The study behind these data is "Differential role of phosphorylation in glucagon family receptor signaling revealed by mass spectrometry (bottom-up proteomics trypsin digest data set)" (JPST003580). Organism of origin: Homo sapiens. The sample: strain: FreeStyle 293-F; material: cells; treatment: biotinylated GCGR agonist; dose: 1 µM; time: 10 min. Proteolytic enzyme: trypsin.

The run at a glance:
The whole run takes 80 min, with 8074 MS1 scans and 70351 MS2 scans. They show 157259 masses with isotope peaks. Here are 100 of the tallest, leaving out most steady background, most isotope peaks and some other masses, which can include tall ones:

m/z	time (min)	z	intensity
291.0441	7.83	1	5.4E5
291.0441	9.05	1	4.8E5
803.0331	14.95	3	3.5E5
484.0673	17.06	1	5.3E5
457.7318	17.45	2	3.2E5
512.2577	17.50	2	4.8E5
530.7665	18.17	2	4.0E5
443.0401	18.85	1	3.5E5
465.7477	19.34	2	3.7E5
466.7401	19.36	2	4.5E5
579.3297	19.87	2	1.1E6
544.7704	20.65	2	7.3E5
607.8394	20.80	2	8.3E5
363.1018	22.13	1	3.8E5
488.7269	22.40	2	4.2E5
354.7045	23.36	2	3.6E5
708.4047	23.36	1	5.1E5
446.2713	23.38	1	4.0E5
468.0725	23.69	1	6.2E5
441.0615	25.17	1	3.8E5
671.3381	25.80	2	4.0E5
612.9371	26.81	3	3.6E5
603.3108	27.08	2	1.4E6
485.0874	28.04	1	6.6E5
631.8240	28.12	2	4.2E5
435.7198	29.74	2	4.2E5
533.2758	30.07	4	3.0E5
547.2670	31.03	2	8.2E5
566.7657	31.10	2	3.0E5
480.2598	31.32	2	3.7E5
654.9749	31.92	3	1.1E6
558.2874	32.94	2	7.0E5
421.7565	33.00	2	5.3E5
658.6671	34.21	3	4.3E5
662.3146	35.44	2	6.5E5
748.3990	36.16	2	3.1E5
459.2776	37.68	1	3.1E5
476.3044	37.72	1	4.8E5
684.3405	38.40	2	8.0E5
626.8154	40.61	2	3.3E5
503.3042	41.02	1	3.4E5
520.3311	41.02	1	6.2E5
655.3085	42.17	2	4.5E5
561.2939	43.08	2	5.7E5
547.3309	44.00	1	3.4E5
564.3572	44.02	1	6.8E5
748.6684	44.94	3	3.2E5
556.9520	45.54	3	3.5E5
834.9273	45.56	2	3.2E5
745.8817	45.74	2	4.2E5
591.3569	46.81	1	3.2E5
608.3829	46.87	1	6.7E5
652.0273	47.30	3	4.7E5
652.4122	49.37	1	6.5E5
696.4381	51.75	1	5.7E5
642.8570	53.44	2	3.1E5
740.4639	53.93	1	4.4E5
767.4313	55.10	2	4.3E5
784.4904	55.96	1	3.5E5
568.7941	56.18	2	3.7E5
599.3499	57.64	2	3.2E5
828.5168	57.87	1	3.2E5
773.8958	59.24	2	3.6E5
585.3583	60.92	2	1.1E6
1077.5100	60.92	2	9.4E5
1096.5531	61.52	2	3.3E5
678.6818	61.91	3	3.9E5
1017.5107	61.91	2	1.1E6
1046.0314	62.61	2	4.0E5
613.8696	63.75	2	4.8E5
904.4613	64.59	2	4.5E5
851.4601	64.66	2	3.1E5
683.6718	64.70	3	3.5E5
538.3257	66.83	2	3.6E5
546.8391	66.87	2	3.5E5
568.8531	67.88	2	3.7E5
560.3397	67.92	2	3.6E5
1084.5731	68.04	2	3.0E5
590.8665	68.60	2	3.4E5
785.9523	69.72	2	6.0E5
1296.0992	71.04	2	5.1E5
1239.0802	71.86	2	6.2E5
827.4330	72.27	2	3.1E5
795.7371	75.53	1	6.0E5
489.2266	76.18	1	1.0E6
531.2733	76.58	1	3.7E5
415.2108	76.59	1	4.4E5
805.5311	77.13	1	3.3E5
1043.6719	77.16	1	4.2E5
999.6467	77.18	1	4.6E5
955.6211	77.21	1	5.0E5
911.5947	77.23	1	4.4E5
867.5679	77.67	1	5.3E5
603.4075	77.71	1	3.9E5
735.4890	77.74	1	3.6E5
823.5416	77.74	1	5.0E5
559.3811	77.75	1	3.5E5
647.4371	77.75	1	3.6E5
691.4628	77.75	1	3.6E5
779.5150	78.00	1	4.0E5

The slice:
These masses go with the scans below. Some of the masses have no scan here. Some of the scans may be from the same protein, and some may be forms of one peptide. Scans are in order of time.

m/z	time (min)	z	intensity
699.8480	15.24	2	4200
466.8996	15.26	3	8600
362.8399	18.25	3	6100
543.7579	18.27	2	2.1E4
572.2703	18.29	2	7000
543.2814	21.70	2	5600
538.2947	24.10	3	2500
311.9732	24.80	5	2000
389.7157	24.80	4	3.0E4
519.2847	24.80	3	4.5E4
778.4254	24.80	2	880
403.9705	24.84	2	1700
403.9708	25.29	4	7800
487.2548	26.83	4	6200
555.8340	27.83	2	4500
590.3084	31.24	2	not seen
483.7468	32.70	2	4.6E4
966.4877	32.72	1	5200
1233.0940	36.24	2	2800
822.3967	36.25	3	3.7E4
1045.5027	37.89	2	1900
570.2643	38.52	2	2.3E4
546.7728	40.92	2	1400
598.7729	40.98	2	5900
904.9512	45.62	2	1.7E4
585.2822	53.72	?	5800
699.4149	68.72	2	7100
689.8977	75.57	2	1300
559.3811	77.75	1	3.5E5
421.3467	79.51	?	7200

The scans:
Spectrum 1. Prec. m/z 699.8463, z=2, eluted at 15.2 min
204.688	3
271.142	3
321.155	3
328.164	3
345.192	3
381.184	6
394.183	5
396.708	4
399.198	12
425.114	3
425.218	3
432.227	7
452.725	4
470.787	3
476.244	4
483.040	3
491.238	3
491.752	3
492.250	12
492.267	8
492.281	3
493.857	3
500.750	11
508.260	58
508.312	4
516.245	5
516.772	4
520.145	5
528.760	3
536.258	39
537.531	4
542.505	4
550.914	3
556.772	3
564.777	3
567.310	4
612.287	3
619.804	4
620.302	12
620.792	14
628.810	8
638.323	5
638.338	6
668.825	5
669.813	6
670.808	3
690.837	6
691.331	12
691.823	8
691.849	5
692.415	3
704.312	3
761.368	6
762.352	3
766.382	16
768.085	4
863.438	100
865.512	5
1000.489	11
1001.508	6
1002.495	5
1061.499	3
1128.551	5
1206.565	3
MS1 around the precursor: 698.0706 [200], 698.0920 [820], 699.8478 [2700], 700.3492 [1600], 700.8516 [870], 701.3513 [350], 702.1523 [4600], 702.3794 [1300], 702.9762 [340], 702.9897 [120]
Candidate sequences:
#1 AAQQHPQAAASYR (confidence 99%)
Labelled peaks: 271.142 b3; 321.155 y2-NH3; 328.164 int. AQQ; 381.184 b7++; 394.183 int. QQH; 399.198 b4; 425.218 y3; 432.227 y8++; 491.238 int. QQHP; 491.752 y9-H2O++; 500.750 y9++; 508.260 a5; 536.258 b5; 564.777 y10++; 619.804 y11-H2O++; 620.302 y11-NH3++; 628.810 y11++; 638.323 y6; 690.837 prec-H2O++; 691.331 prec-NH3++; 761.368 b7; 766.382 y7; 863.438 y8; 1000.489 y9; 1061.499 b11; 1128.551 y10; 1206.565 b12-H2O

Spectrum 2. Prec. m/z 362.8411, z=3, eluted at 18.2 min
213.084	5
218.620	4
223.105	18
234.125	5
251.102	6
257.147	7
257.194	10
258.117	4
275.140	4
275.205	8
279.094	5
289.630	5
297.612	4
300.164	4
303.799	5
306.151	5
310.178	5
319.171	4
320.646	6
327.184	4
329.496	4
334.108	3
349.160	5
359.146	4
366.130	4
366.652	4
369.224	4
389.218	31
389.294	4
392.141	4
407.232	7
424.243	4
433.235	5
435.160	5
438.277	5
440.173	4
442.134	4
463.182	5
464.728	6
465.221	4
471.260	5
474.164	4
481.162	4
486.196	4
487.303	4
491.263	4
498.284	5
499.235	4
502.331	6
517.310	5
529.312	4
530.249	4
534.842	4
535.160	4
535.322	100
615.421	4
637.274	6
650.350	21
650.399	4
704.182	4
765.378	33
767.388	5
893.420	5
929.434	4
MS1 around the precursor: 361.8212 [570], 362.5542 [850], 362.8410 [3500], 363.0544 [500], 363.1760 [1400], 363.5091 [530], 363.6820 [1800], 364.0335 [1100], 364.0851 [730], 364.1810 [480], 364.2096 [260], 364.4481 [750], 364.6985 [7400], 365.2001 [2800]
Candidate sequences:
#1 ASYDDPYKK (confidence 99%)
Labelled peaks: 275.205 y2; 366.130 int. SYD; 389.218 int. PYK; 438.277 y3; 464.728 y7++; 499.235 y8-H2O++; 517.310 y4-H2O; 535.322 y4; 650.350 y5; 765.378 y6

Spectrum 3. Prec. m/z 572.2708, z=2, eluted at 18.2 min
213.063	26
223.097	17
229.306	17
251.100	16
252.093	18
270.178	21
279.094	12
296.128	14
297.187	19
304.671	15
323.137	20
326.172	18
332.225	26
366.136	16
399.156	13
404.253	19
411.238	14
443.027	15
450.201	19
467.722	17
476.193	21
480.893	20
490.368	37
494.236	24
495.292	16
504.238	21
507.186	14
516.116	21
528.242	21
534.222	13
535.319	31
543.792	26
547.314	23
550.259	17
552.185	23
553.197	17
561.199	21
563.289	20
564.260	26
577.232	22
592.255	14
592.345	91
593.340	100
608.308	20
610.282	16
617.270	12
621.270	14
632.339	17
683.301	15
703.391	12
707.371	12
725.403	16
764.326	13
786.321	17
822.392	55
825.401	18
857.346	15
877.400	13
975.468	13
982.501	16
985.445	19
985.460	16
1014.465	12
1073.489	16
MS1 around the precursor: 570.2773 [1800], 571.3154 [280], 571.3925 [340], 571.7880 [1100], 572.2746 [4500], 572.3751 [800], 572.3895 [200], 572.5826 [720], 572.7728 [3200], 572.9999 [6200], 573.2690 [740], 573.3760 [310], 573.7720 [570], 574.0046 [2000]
Relative to scan 2, this peptide measures about 57.03 Da heavier. Shifted by that mass: scan 2's y2 to 332.225, y3 to 495.292, y4 to 592.345, y5 to 707.371, y6 to 822.392.
Candidate sequences:
#1 ASYDDPYK[+57.0215]K (confidence 70%)
#2 ASYDDPYKK[+57.0215] (confidence 5%)
The site of the modification is ambiguous.
Labelled peaks under the best match: 332.225 y2; 495.292 y3; 528.242 y8-NH3++; 592.345 y4; 707.371 y5; 822.392 y6; 985.460 y7

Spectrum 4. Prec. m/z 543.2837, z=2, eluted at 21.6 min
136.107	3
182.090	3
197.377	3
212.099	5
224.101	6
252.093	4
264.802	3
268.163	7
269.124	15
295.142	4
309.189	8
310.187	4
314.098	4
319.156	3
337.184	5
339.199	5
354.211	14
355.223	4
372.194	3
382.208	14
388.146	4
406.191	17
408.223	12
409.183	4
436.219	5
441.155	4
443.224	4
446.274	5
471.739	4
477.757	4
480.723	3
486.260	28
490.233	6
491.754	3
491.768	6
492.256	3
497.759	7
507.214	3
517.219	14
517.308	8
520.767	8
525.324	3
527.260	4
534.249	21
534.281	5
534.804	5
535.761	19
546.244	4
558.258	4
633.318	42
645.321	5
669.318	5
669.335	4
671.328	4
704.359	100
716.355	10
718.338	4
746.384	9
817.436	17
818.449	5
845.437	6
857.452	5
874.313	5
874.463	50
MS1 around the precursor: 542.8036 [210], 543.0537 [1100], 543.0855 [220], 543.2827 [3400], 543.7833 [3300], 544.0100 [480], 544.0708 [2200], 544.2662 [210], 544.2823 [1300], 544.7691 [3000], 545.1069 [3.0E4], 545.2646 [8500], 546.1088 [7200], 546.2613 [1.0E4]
Candidate sequences:
#1 [+57.0215]-GPGLAVQSGDK (confidence 85%)
Labelled peaks: 212.099 b2; 268.163 int. PGL; 269.124 b3; 319.156 y3; 339.199 int. PGLA; 354.211 a4; 382.208 b4; 388.146 int. QSGD; 406.191 y4; 486.260 y10++; 517.219 y5-NH3; 534.249 y5; 534.281 prec-H2O++; 633.318 y6; 704.359 y7; 817.436 y8; 874.463 y9

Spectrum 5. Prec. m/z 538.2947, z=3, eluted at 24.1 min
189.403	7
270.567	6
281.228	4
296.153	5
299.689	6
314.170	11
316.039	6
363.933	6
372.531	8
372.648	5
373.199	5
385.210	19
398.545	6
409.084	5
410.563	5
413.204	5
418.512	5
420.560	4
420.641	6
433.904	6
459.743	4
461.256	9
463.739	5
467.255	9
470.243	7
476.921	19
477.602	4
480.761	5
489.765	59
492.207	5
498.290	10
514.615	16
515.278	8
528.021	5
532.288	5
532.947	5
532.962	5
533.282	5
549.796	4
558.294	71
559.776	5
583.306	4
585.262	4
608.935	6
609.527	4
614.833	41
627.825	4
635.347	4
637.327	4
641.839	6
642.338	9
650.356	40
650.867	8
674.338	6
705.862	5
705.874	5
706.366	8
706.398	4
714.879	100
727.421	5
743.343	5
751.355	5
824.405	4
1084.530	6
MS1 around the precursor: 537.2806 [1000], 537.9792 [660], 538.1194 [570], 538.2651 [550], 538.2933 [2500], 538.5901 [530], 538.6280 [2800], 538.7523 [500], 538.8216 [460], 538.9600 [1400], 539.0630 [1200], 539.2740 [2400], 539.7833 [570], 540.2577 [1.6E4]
Candidate sequences:
#1 AIEALHGH[+57.0215]ELRPGR (confidence 85%)
Labelled peaks: 299.689 y5++; 314.170 b3; 385.210 b4; 433.904 y11+++; 461.256 y7++; 476.921 y12+++; 480.761 y8-H2O++; 489.765 y8++; 498.290 b5; 514.615 y13+++; 532.288 prec-H2O+++; 558.294 y9++; 614.833 y10++; 635.347 b6; 641.839 y11-NH3++; 642.338 y11-NH3++ M+1; 650.356 y11++; 705.874 y12-H2O++; 706.366 y12-NH3++; 714.879 y12++; 727.421 y6

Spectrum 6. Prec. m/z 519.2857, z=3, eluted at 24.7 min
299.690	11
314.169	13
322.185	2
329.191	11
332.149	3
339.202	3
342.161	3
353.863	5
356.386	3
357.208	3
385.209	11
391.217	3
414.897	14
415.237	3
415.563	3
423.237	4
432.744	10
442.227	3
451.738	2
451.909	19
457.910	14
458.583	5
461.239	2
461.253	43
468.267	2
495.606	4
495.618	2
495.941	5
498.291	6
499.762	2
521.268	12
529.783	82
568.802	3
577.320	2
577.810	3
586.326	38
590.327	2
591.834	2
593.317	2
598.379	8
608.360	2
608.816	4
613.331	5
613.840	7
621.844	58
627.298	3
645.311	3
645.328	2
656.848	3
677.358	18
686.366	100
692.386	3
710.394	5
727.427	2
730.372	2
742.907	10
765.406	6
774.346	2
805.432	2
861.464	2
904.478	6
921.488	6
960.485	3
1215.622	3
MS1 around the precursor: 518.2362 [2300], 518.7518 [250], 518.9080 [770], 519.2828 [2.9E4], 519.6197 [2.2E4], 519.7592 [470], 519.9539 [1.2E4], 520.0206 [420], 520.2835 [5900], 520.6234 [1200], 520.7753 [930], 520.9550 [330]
Against scan 5, the neutral mass is about 57.03 Da lighter. Recurring here: scan 5's b3, b4, b5, y5++ and y6. Moved by the same mass, divided by the ion's charge: that scan's y7++ to 432.744, y8++ to 461.253, y9++ to 529.783, y10++ to 586.326, y11++ to 621.844.
Candidate sequences:
#1 AIEALHGHELRPGR (confidence 99%)
Labelled peaks: 299.690 y5++; 314.169 b3; 322.185 int. ALH; 329.191 y3; 332.149 int. HGH; 385.209 b4; 414.897 y11+++; 432.744 y7++; 457.910 y12+++; 461.253 y8++; 468.267 y4-NH3; 495.606 y13+++; 495.941 y13+++ M+1; 498.291 b5; 521.268 y9-NH3++; 529.783 y9++; 577.320 y10-H2O++; 577.810 y10-NH3++; 586.326 y10++; 598.379 y5; 613.331 y11-NH3++; 621.844 y11++; 677.358 y12-H2O++; 686.366 y12++; 710.394 y6-NH3; 727.427 y6; 742.907 y13++; 904.478 y8-NH3; 921.488 y8

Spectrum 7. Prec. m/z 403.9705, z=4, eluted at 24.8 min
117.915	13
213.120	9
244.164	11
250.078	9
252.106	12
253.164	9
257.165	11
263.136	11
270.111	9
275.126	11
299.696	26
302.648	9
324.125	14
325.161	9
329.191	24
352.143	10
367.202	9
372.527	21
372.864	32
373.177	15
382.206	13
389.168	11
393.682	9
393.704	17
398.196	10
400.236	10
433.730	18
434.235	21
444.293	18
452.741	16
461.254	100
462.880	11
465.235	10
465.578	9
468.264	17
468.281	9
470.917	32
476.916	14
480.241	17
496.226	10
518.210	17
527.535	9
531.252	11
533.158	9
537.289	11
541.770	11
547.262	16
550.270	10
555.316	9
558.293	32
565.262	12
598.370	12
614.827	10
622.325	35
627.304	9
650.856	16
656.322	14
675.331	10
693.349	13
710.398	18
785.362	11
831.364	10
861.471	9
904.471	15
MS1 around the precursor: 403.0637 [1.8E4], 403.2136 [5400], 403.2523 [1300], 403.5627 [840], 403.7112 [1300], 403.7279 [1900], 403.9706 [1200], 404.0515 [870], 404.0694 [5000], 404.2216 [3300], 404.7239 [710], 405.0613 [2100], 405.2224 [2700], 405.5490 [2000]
Candidate sequences:
#1 AIEALH[+57.0215]GHELRPGR (confidence 30%)
Labelled peaks: 299.696 y5++; 324.125 int. GHE; 329.191 y3; 367.202 b4-H2O; 372.527 y9+++; 389.168 int. H[+57.0215]GH; 452.741 y8-NH3++; 461.254 y8++; 468.264 y4-NH3; 476.916 y12+++; 518.210 int. H[+57.0215]GHE; 558.293 y9++; 598.370 y5; 614.827 y10++; 710.398 y6-NH3; 904.471 y8-NH3

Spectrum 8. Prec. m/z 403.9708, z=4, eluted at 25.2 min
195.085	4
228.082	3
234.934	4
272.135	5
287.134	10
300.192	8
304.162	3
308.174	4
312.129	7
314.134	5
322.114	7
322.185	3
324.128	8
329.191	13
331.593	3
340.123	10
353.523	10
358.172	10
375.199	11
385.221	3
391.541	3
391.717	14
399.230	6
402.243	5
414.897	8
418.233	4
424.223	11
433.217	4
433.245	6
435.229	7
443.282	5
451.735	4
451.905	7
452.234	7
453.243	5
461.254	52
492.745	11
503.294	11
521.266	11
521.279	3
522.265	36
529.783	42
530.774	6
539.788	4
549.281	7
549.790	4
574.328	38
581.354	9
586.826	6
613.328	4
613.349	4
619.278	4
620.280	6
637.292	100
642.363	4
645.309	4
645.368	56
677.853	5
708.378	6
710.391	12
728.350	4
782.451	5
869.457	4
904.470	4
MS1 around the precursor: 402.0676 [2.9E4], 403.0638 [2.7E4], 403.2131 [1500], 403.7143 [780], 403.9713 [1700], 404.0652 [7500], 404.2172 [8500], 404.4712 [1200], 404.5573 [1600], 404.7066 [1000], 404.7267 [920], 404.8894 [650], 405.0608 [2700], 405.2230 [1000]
Candidate sequences:
#1 [+57.0215]-AIEALHGHELRPGR (confidence 35%)
Labelled peaks: 322.185 int. ALH; 324.128 int. GHE; 329.191 y3; 353.523 y9+++; 375.199 b7++; 414.897 y11+++; 461.254 y8++; 521.266 y9-NH3++; 529.783 y9++; 581.354 y5-NH3; 613.328 y11-NH3++; 677.853 y12-NH3++; 710.391 y6-NH3; 904.470 y8-NH3

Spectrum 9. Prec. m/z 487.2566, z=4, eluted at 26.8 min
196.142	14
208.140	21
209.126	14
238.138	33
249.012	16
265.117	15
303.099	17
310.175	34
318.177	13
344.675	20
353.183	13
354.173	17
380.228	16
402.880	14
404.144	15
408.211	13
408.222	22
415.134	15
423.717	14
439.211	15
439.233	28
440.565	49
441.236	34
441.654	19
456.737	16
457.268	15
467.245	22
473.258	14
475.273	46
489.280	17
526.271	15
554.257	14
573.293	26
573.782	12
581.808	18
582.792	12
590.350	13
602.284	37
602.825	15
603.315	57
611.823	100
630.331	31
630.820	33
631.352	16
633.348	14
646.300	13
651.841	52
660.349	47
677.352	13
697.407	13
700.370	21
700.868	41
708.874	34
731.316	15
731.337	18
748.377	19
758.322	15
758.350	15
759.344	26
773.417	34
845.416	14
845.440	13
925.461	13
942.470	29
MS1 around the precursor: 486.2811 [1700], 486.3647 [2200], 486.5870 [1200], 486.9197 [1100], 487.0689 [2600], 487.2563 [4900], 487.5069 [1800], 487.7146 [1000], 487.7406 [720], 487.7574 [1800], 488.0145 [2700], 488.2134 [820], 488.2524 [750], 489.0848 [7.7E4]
Candidate sequences:
#1 [+42.0106]-MEVKPPPGRPQPDSGRR (confidence 99%)
Labelled peaks: 238.138 y4++; 303.099 b2; 354.173 b6-NH3++; 408.211 y7++; 408.222 y11+++; 440.565 y12+++; 456.737 y8++; 457.268 y4-H2O; 475.273 y4; 526.271 y9-NH3++; 602.825 y11-H2O++; 603.315 y11-NH3++; 611.823 y11++; 630.331 b11++; 633.348 int. PPGRPQ; 651.841 y12-NH3++; 660.349 y12++; 700.370 y13-NH3++; 708.874 y13++

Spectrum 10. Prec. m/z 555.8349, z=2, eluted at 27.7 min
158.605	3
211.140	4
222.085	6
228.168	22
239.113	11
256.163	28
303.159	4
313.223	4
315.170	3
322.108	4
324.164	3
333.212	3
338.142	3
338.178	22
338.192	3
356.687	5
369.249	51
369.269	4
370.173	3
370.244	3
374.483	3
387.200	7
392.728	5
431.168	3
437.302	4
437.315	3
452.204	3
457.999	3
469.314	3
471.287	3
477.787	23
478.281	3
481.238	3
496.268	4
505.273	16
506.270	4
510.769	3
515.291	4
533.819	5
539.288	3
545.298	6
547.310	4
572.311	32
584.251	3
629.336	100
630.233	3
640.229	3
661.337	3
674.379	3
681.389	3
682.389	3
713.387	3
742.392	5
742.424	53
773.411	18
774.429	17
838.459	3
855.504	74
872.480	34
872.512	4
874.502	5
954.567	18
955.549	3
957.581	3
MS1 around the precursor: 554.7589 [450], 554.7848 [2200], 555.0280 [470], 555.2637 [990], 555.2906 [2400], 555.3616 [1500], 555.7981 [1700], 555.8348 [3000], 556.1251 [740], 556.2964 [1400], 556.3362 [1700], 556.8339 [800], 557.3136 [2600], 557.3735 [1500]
Candidate sequences:
#1 [+57.0215]-VVLIGGKPDR (confidence 85%)
Labelled peaks: 228.168 a2; 256.163 b2; 315.170 y6++; 369.249 b3; 370.173 y3-NH3; 387.200 y3; 477.787 y9++; 515.291 y4; 547.310 prec-NH3++; 572.311 y5; 629.336 y6; 742.424 y7; 855.504 y8; 954.567 y9

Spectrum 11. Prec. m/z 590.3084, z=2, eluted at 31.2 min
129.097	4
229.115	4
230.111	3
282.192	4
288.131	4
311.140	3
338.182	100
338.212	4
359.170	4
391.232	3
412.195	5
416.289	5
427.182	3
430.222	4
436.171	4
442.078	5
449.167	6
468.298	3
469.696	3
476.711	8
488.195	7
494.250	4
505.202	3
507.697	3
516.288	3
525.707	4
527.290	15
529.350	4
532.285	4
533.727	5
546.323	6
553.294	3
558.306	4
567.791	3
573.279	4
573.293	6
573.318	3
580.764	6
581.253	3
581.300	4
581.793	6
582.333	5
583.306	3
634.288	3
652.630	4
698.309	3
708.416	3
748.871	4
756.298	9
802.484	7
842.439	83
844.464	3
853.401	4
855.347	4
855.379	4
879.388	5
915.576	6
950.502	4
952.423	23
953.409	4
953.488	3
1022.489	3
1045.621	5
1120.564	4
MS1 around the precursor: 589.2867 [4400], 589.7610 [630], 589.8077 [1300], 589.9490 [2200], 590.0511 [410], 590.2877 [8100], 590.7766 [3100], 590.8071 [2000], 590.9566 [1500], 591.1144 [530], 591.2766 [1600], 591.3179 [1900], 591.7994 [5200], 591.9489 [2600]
Candidate sequences: no reliable match

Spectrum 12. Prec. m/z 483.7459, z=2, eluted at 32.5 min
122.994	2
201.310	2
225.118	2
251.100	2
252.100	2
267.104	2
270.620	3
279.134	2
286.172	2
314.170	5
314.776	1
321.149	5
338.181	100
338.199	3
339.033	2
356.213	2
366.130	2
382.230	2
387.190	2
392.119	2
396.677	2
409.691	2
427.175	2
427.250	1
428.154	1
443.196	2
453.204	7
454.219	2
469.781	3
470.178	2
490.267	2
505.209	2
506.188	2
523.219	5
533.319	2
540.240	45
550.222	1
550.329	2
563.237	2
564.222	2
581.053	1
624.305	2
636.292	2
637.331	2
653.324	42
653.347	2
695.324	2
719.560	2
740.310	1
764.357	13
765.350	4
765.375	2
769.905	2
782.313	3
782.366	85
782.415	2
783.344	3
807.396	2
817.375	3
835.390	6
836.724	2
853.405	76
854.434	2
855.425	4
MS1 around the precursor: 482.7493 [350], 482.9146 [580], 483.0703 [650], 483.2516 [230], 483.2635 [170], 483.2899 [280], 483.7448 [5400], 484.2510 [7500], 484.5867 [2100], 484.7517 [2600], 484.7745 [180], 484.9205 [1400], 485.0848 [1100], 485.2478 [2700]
Candidate sequences:
#1 LAELSDYR (confidence 99%)
Labelled peaks: 270.620 y4++; 286.172 a3; 314.170 b3; 338.181 y2; 366.130 int. SDY; 427.250 b4; 453.204 y3; 540.240 y4; 636.292 y5-NH3; 653.324 y5; 764.357 y6-H2O; 782.366 y6; 835.390 y7-H2O; 853.405 y7

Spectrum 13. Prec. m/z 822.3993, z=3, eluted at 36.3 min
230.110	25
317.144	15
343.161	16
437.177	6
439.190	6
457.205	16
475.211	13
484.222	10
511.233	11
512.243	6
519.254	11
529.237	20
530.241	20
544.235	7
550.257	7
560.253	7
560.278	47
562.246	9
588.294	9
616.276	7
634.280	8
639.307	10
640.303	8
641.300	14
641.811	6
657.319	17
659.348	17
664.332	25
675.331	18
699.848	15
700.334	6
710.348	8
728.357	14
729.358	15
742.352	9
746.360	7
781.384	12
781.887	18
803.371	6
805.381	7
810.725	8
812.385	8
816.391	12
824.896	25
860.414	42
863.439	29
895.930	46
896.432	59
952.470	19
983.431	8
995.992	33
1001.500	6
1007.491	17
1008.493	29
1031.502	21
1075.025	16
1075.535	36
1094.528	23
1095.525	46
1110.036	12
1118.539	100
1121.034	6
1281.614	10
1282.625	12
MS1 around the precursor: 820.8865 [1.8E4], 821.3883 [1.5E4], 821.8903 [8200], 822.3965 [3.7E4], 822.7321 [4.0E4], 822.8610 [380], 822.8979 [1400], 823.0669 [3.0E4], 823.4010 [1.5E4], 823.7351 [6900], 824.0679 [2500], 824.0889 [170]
Candidate sequences:
#1 TQSSASLAASYAAQQHPQAAASYR (confidence 99%)
Labelled peaks: 230.110 b2; 317.144 b3; 457.205 b5-H2O; 475.211 b5; 544.235 b6-H2O; 550.257 y5-NH3; 562.246 b6; 657.319 b7-H2O; 664.332 y12++; 675.331 b7; 699.848 y13++; 728.357 b8-H2O; 746.360 b8; 781.384 y14++; 781.887 y14++ M+1; 816.391 prec-H2O+++; 824.896 y15++; 860.414 y16++; 863.439 y8; 895.930 y17++; 896.432 y17++ M+1; 952.470 y18++; 995.992 y19++; 1031.502 y20++; 1075.025 y21++; 1075.535 y21++ M+1; 1110.036 y22-NH3++; 1118.539 y22++

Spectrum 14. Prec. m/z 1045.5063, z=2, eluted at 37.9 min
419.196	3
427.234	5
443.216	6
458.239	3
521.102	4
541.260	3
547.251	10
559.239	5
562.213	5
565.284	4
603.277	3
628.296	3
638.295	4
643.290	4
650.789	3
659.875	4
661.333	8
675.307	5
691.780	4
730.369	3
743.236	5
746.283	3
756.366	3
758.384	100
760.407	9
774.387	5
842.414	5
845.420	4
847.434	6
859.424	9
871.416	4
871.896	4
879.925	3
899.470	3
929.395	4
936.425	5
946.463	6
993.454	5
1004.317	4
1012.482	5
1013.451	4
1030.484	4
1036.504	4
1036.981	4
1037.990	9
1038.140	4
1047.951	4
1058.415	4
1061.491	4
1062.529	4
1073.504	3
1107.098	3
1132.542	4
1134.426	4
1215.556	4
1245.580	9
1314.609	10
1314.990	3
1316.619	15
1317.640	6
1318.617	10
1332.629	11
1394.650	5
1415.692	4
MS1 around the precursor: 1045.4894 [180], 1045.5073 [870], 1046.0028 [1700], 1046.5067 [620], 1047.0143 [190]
Candidate sequences:
#1 LSMSQGAVANANSTPPPYER (confidence 99%)
Labelled peaks: 419.196 b4; 547.251 b5; 661.333 y5; 675.307 b7; 756.366 b8-H2O; 758.384 y6; 774.387 b8; 842.414 y7-NH3; 845.420 b9; 859.424 y7; 871.416 y17-NH3++; 879.925 y17++; 936.425 y18-H2O++; 946.463 y8; 1012.482 b11-H2O; 1030.484 b11; 1036.504 prec-H2O++; 1036.981 prec-NH3++; 1245.580 y11; 1314.609 b14-H2O; 1316.619 y12; 1332.629 b14; 1415.692 y13

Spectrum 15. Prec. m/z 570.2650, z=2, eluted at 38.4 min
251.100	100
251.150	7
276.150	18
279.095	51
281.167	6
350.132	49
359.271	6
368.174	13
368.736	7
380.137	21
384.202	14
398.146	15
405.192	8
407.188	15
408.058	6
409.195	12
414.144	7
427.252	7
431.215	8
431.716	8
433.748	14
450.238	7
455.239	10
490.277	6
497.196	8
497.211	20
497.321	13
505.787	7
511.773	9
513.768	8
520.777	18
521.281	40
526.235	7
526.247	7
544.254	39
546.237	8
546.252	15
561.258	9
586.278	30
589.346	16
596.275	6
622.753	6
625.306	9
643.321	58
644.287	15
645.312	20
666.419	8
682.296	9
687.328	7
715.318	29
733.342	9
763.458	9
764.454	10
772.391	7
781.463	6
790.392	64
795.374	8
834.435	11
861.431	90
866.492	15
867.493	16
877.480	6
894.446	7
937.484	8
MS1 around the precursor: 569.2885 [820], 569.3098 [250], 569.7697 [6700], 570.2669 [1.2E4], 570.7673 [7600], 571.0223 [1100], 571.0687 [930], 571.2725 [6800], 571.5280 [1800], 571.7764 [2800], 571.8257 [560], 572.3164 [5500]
Candidate sequences:
#1 DYAFVHMEK (confidence 99%)
Labelled peaks: 251.100 a2; 279.095 b2; 350.132 b3; 368.174 int. VHM; 380.137 int. HME-H2O; 384.202 int. FVH; 398.146 int. HME; 407.188 y3; 431.215 y7++; 431.716 y7++ M+1; 455.239 int. AFVH; 497.196 b4; 497.211 b8++; 526.247 y4-H2O; 544.254 y4; 561.258 prec-H2O++; 596.275 b5; 625.306 y5-H2O; 643.321 y5; 715.318 b6-H2O; 733.342 b6; 772.391 y6-H2O; 790.392 y6; 861.431 y7

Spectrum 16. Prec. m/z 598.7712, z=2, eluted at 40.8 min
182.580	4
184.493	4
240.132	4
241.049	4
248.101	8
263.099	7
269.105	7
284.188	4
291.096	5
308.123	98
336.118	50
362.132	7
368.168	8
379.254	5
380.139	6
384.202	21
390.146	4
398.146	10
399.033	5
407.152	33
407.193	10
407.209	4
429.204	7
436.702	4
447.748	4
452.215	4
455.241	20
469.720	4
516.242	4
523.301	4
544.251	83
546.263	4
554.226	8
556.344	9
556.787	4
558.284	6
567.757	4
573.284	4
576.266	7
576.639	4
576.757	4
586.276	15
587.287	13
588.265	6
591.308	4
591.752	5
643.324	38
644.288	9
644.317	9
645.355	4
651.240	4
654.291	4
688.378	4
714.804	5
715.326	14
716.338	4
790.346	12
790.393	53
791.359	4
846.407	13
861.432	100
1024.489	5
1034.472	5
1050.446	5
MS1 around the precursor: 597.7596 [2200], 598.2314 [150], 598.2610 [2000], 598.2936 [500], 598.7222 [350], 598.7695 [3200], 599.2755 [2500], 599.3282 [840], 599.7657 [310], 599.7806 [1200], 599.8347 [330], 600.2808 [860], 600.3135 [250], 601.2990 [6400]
Compared with scan 15, this peptide measures about 57.01 Da heavier. Shared peaks include scan 15's y3, y4, y5, y6 and y7. Shifted by that mass: that scan's b3 to 407.152, b6 to 790.346.
Candidate sequences:
#1 [+57.0215]-DYAFVHMEK (confidence 50%)
#2 D[+57.0215]YAFVHMEK (confidence 35%)
The site of the modification is ambiguous.
Labelled peaks under the best match: 269.105 int. HM; 308.123 a2; 336.118 b2; 380.139 int. HME-H2O; 384.202 int. FVH; 398.146 int. HME; 407.152 b3; 407.193 y3; 455.241 int. AFVH; 544.251 y4; 554.226 b4; 643.324 y5; 790.346 b6; 790.393 y6; 861.432 y7; 1024.489 y8; 1050.446 b8

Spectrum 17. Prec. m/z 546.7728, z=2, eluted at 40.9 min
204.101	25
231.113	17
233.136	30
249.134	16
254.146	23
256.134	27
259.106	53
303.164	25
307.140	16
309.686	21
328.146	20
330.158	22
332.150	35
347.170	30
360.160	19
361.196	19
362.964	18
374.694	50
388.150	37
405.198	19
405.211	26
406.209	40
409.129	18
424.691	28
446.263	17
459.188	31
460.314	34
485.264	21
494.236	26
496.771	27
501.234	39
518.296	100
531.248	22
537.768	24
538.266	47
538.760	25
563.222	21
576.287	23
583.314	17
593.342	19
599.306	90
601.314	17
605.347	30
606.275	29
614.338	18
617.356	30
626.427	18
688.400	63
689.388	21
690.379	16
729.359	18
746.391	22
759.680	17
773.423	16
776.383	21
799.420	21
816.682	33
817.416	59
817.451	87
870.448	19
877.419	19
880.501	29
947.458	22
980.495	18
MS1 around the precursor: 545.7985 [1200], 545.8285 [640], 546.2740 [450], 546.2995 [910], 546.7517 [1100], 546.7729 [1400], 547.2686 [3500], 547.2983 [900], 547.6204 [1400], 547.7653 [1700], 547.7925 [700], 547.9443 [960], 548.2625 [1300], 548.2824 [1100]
Candidate sequences: unidentified

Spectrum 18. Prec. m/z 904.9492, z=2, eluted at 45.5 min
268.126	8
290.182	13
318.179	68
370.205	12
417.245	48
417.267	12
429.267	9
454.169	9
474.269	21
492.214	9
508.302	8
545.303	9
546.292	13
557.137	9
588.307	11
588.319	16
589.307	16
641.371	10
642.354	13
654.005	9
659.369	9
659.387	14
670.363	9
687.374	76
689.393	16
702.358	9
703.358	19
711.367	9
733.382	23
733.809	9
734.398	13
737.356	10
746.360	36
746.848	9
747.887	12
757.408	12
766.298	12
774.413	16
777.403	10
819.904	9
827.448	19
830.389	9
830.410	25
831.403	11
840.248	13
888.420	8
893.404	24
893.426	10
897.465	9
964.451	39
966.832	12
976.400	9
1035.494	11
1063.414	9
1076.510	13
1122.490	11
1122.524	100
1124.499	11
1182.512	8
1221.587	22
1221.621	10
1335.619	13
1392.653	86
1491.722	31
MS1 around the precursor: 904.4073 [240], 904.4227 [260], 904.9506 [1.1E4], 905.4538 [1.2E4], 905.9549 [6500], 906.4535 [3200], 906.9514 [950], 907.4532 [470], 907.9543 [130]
Candidate sequences:
#1 [+57.0215]-IFVGNVSAAC[+57.0215]TSQELR (confidence 85%)
Labelled peaks: 290.182 a2; 318.179 b2; 370.205 int. VGNV; 417.245 b3; 474.269 b4; 545.303 y4; 588.319 b5; 659.387 a6; 670.363 b6-NH3; 687.374 b6; 733.382 y6; 737.356 y14-H2O++; 746.360 y14++; 774.413 b7; 819.904 y15++; 827.448 b8-H2O; 893.404 y7; 964.451 y8; 1035.494 y9; 1076.510 b10; 1122.524 y10; 1221.587 y11; 1335.619 y12; 1392.653 b13; 1491.722 y14

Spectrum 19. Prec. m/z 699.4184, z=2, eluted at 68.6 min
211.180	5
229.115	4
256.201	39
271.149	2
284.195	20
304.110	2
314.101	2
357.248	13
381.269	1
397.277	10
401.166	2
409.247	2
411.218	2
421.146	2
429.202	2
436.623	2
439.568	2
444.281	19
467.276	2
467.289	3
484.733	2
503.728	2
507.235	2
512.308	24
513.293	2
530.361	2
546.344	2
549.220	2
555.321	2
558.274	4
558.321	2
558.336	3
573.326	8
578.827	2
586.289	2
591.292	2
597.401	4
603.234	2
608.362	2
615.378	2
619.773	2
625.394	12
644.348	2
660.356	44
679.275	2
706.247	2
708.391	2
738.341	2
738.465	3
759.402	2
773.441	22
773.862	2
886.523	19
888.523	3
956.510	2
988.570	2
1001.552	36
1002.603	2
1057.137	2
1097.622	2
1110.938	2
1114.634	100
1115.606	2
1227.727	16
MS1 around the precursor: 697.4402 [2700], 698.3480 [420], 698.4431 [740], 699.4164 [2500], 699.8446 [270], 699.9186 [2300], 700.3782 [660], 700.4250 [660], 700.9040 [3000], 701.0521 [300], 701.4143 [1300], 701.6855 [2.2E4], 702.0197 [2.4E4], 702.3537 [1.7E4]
Candidate sequences:
#1 [+57.0215]-IILDLISESPIK (confidence 80%)
Labelled peaks: 256.201 a2; 284.195 b2; 357.248 y3; 397.277 b3; 401.166 int. SESP; 444.281 y4; 512.308 b4; 555.321 y5-H2O; 573.326 y5; 625.394 b5; 660.356 y6; 738.465 b6; 773.441 y7; 886.523 y8; 1001.552 y9; 1097.622 y10-NH3; 1114.634 y10; 1227.727 y11

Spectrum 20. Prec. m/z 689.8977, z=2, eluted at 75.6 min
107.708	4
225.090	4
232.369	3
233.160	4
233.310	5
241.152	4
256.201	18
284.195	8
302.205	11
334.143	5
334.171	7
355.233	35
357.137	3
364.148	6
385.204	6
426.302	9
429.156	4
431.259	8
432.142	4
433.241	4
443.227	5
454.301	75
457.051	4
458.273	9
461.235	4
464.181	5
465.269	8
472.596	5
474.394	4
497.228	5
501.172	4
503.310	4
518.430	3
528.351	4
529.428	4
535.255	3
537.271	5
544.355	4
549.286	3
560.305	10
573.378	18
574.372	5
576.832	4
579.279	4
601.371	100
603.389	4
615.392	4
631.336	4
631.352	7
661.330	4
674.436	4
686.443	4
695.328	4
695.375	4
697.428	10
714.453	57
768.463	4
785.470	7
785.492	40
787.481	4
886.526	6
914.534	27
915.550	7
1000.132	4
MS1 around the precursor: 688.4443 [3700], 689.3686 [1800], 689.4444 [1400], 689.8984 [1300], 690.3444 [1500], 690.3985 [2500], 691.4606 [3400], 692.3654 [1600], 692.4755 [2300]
Candidate sequences:
#1 [+57.0215]-ILAVFLAEYLGL (confidence 75%)
Labelled peaks: 256.201 a2; 284.195 b2; 302.205 y3; 355.233 b3; 364.148 int. AEY; 454.301 b4; 461.235 int. FLAE; 465.269 y4; 573.378 a5; 601.371 b5; 714.453 b6; 785.492 b7; 914.534 b8

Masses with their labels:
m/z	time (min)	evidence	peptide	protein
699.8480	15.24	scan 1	AAQQHPQAAASYR	RBM14
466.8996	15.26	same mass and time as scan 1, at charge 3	AAQQHPQAAASYR	RBM14
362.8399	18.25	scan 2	ASYDDPYKK	RBM14
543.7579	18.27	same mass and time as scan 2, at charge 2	ASYDDPYKK	RBM14
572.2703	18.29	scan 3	ASYDDPYK[+57.0215]K (uncertain)	RBM14, if the peptide is right
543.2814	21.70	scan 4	[+57.0215]-GPGLAVQSGDK	RBM14
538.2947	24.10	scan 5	AIEALHGH[+57.0215]ELRPGR	RBM14
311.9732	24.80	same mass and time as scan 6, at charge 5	AIEALHGHELRPGR	RBM14
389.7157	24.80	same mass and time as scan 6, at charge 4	AIEALHGHELRPGR	RBM14
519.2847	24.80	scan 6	AIEALHGHELRPGR	RBM14
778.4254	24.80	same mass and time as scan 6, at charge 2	AIEALHGHELRPGR	RBM14
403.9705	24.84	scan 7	AIEALH[+57.0215]GHELRPGR (only a guess)	RBM14, if the peptide is right
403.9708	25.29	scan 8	[+57.0215]-AIEALHGHELRPGR (only a guess)	RBM14, if the peptide is right
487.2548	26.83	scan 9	[+42.0106]-MEVKPPPGRPQPDSGRR	HNRNPA3
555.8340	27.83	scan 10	[+57.0215]-VVLIGGKPDR	HNRNPK
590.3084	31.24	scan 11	unlabelled	-
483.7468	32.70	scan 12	LAELSDYR	RBM14
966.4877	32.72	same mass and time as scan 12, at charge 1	LAELSDYR	RBM14
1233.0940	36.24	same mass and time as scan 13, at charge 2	TQSSASLAASYAAQQHPQAAASYR	RBM14
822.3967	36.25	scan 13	TQSSASLAASYAAQQHPQAAASYR	RBM14
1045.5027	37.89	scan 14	LSMSQGAVANANSTPPPYER	RBM14
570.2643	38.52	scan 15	DYAFVHMEK	RBM14
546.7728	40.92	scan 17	unlabelled	-
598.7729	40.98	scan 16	[+57.0215]-DYAFVHMEK (site uncertain)	RBM14
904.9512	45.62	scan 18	[+57.0215]-IFVGNVSAAC[+57.0215]TSQELR	RBM14
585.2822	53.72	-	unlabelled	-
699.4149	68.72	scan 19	[+57.0215]-IILDLISESPIK (uncertain)	HNRNPK, if the peptide is right
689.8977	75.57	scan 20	[+57.0215]-ILAVFLAEYLGL (uncertain)	QPCTL, if the peptide is right
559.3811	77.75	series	likely a PEG-type polymer or detergent, one of a series with steps of C2H4O	-
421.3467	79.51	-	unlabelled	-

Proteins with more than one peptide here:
- Scans 1, 2, 4, 5, 6, 12, 13, 14, 15, 16 and 18: 9 peptides of RNA-binding protein 14 (RBM14, Q96PK6). These scans cover residues 51-64, 81-96, 113-121, 154-164, 518-541, 559-578, 586-594 and 608-615 of its 669 residues. Scans 3, 7 and 8 may belong here too.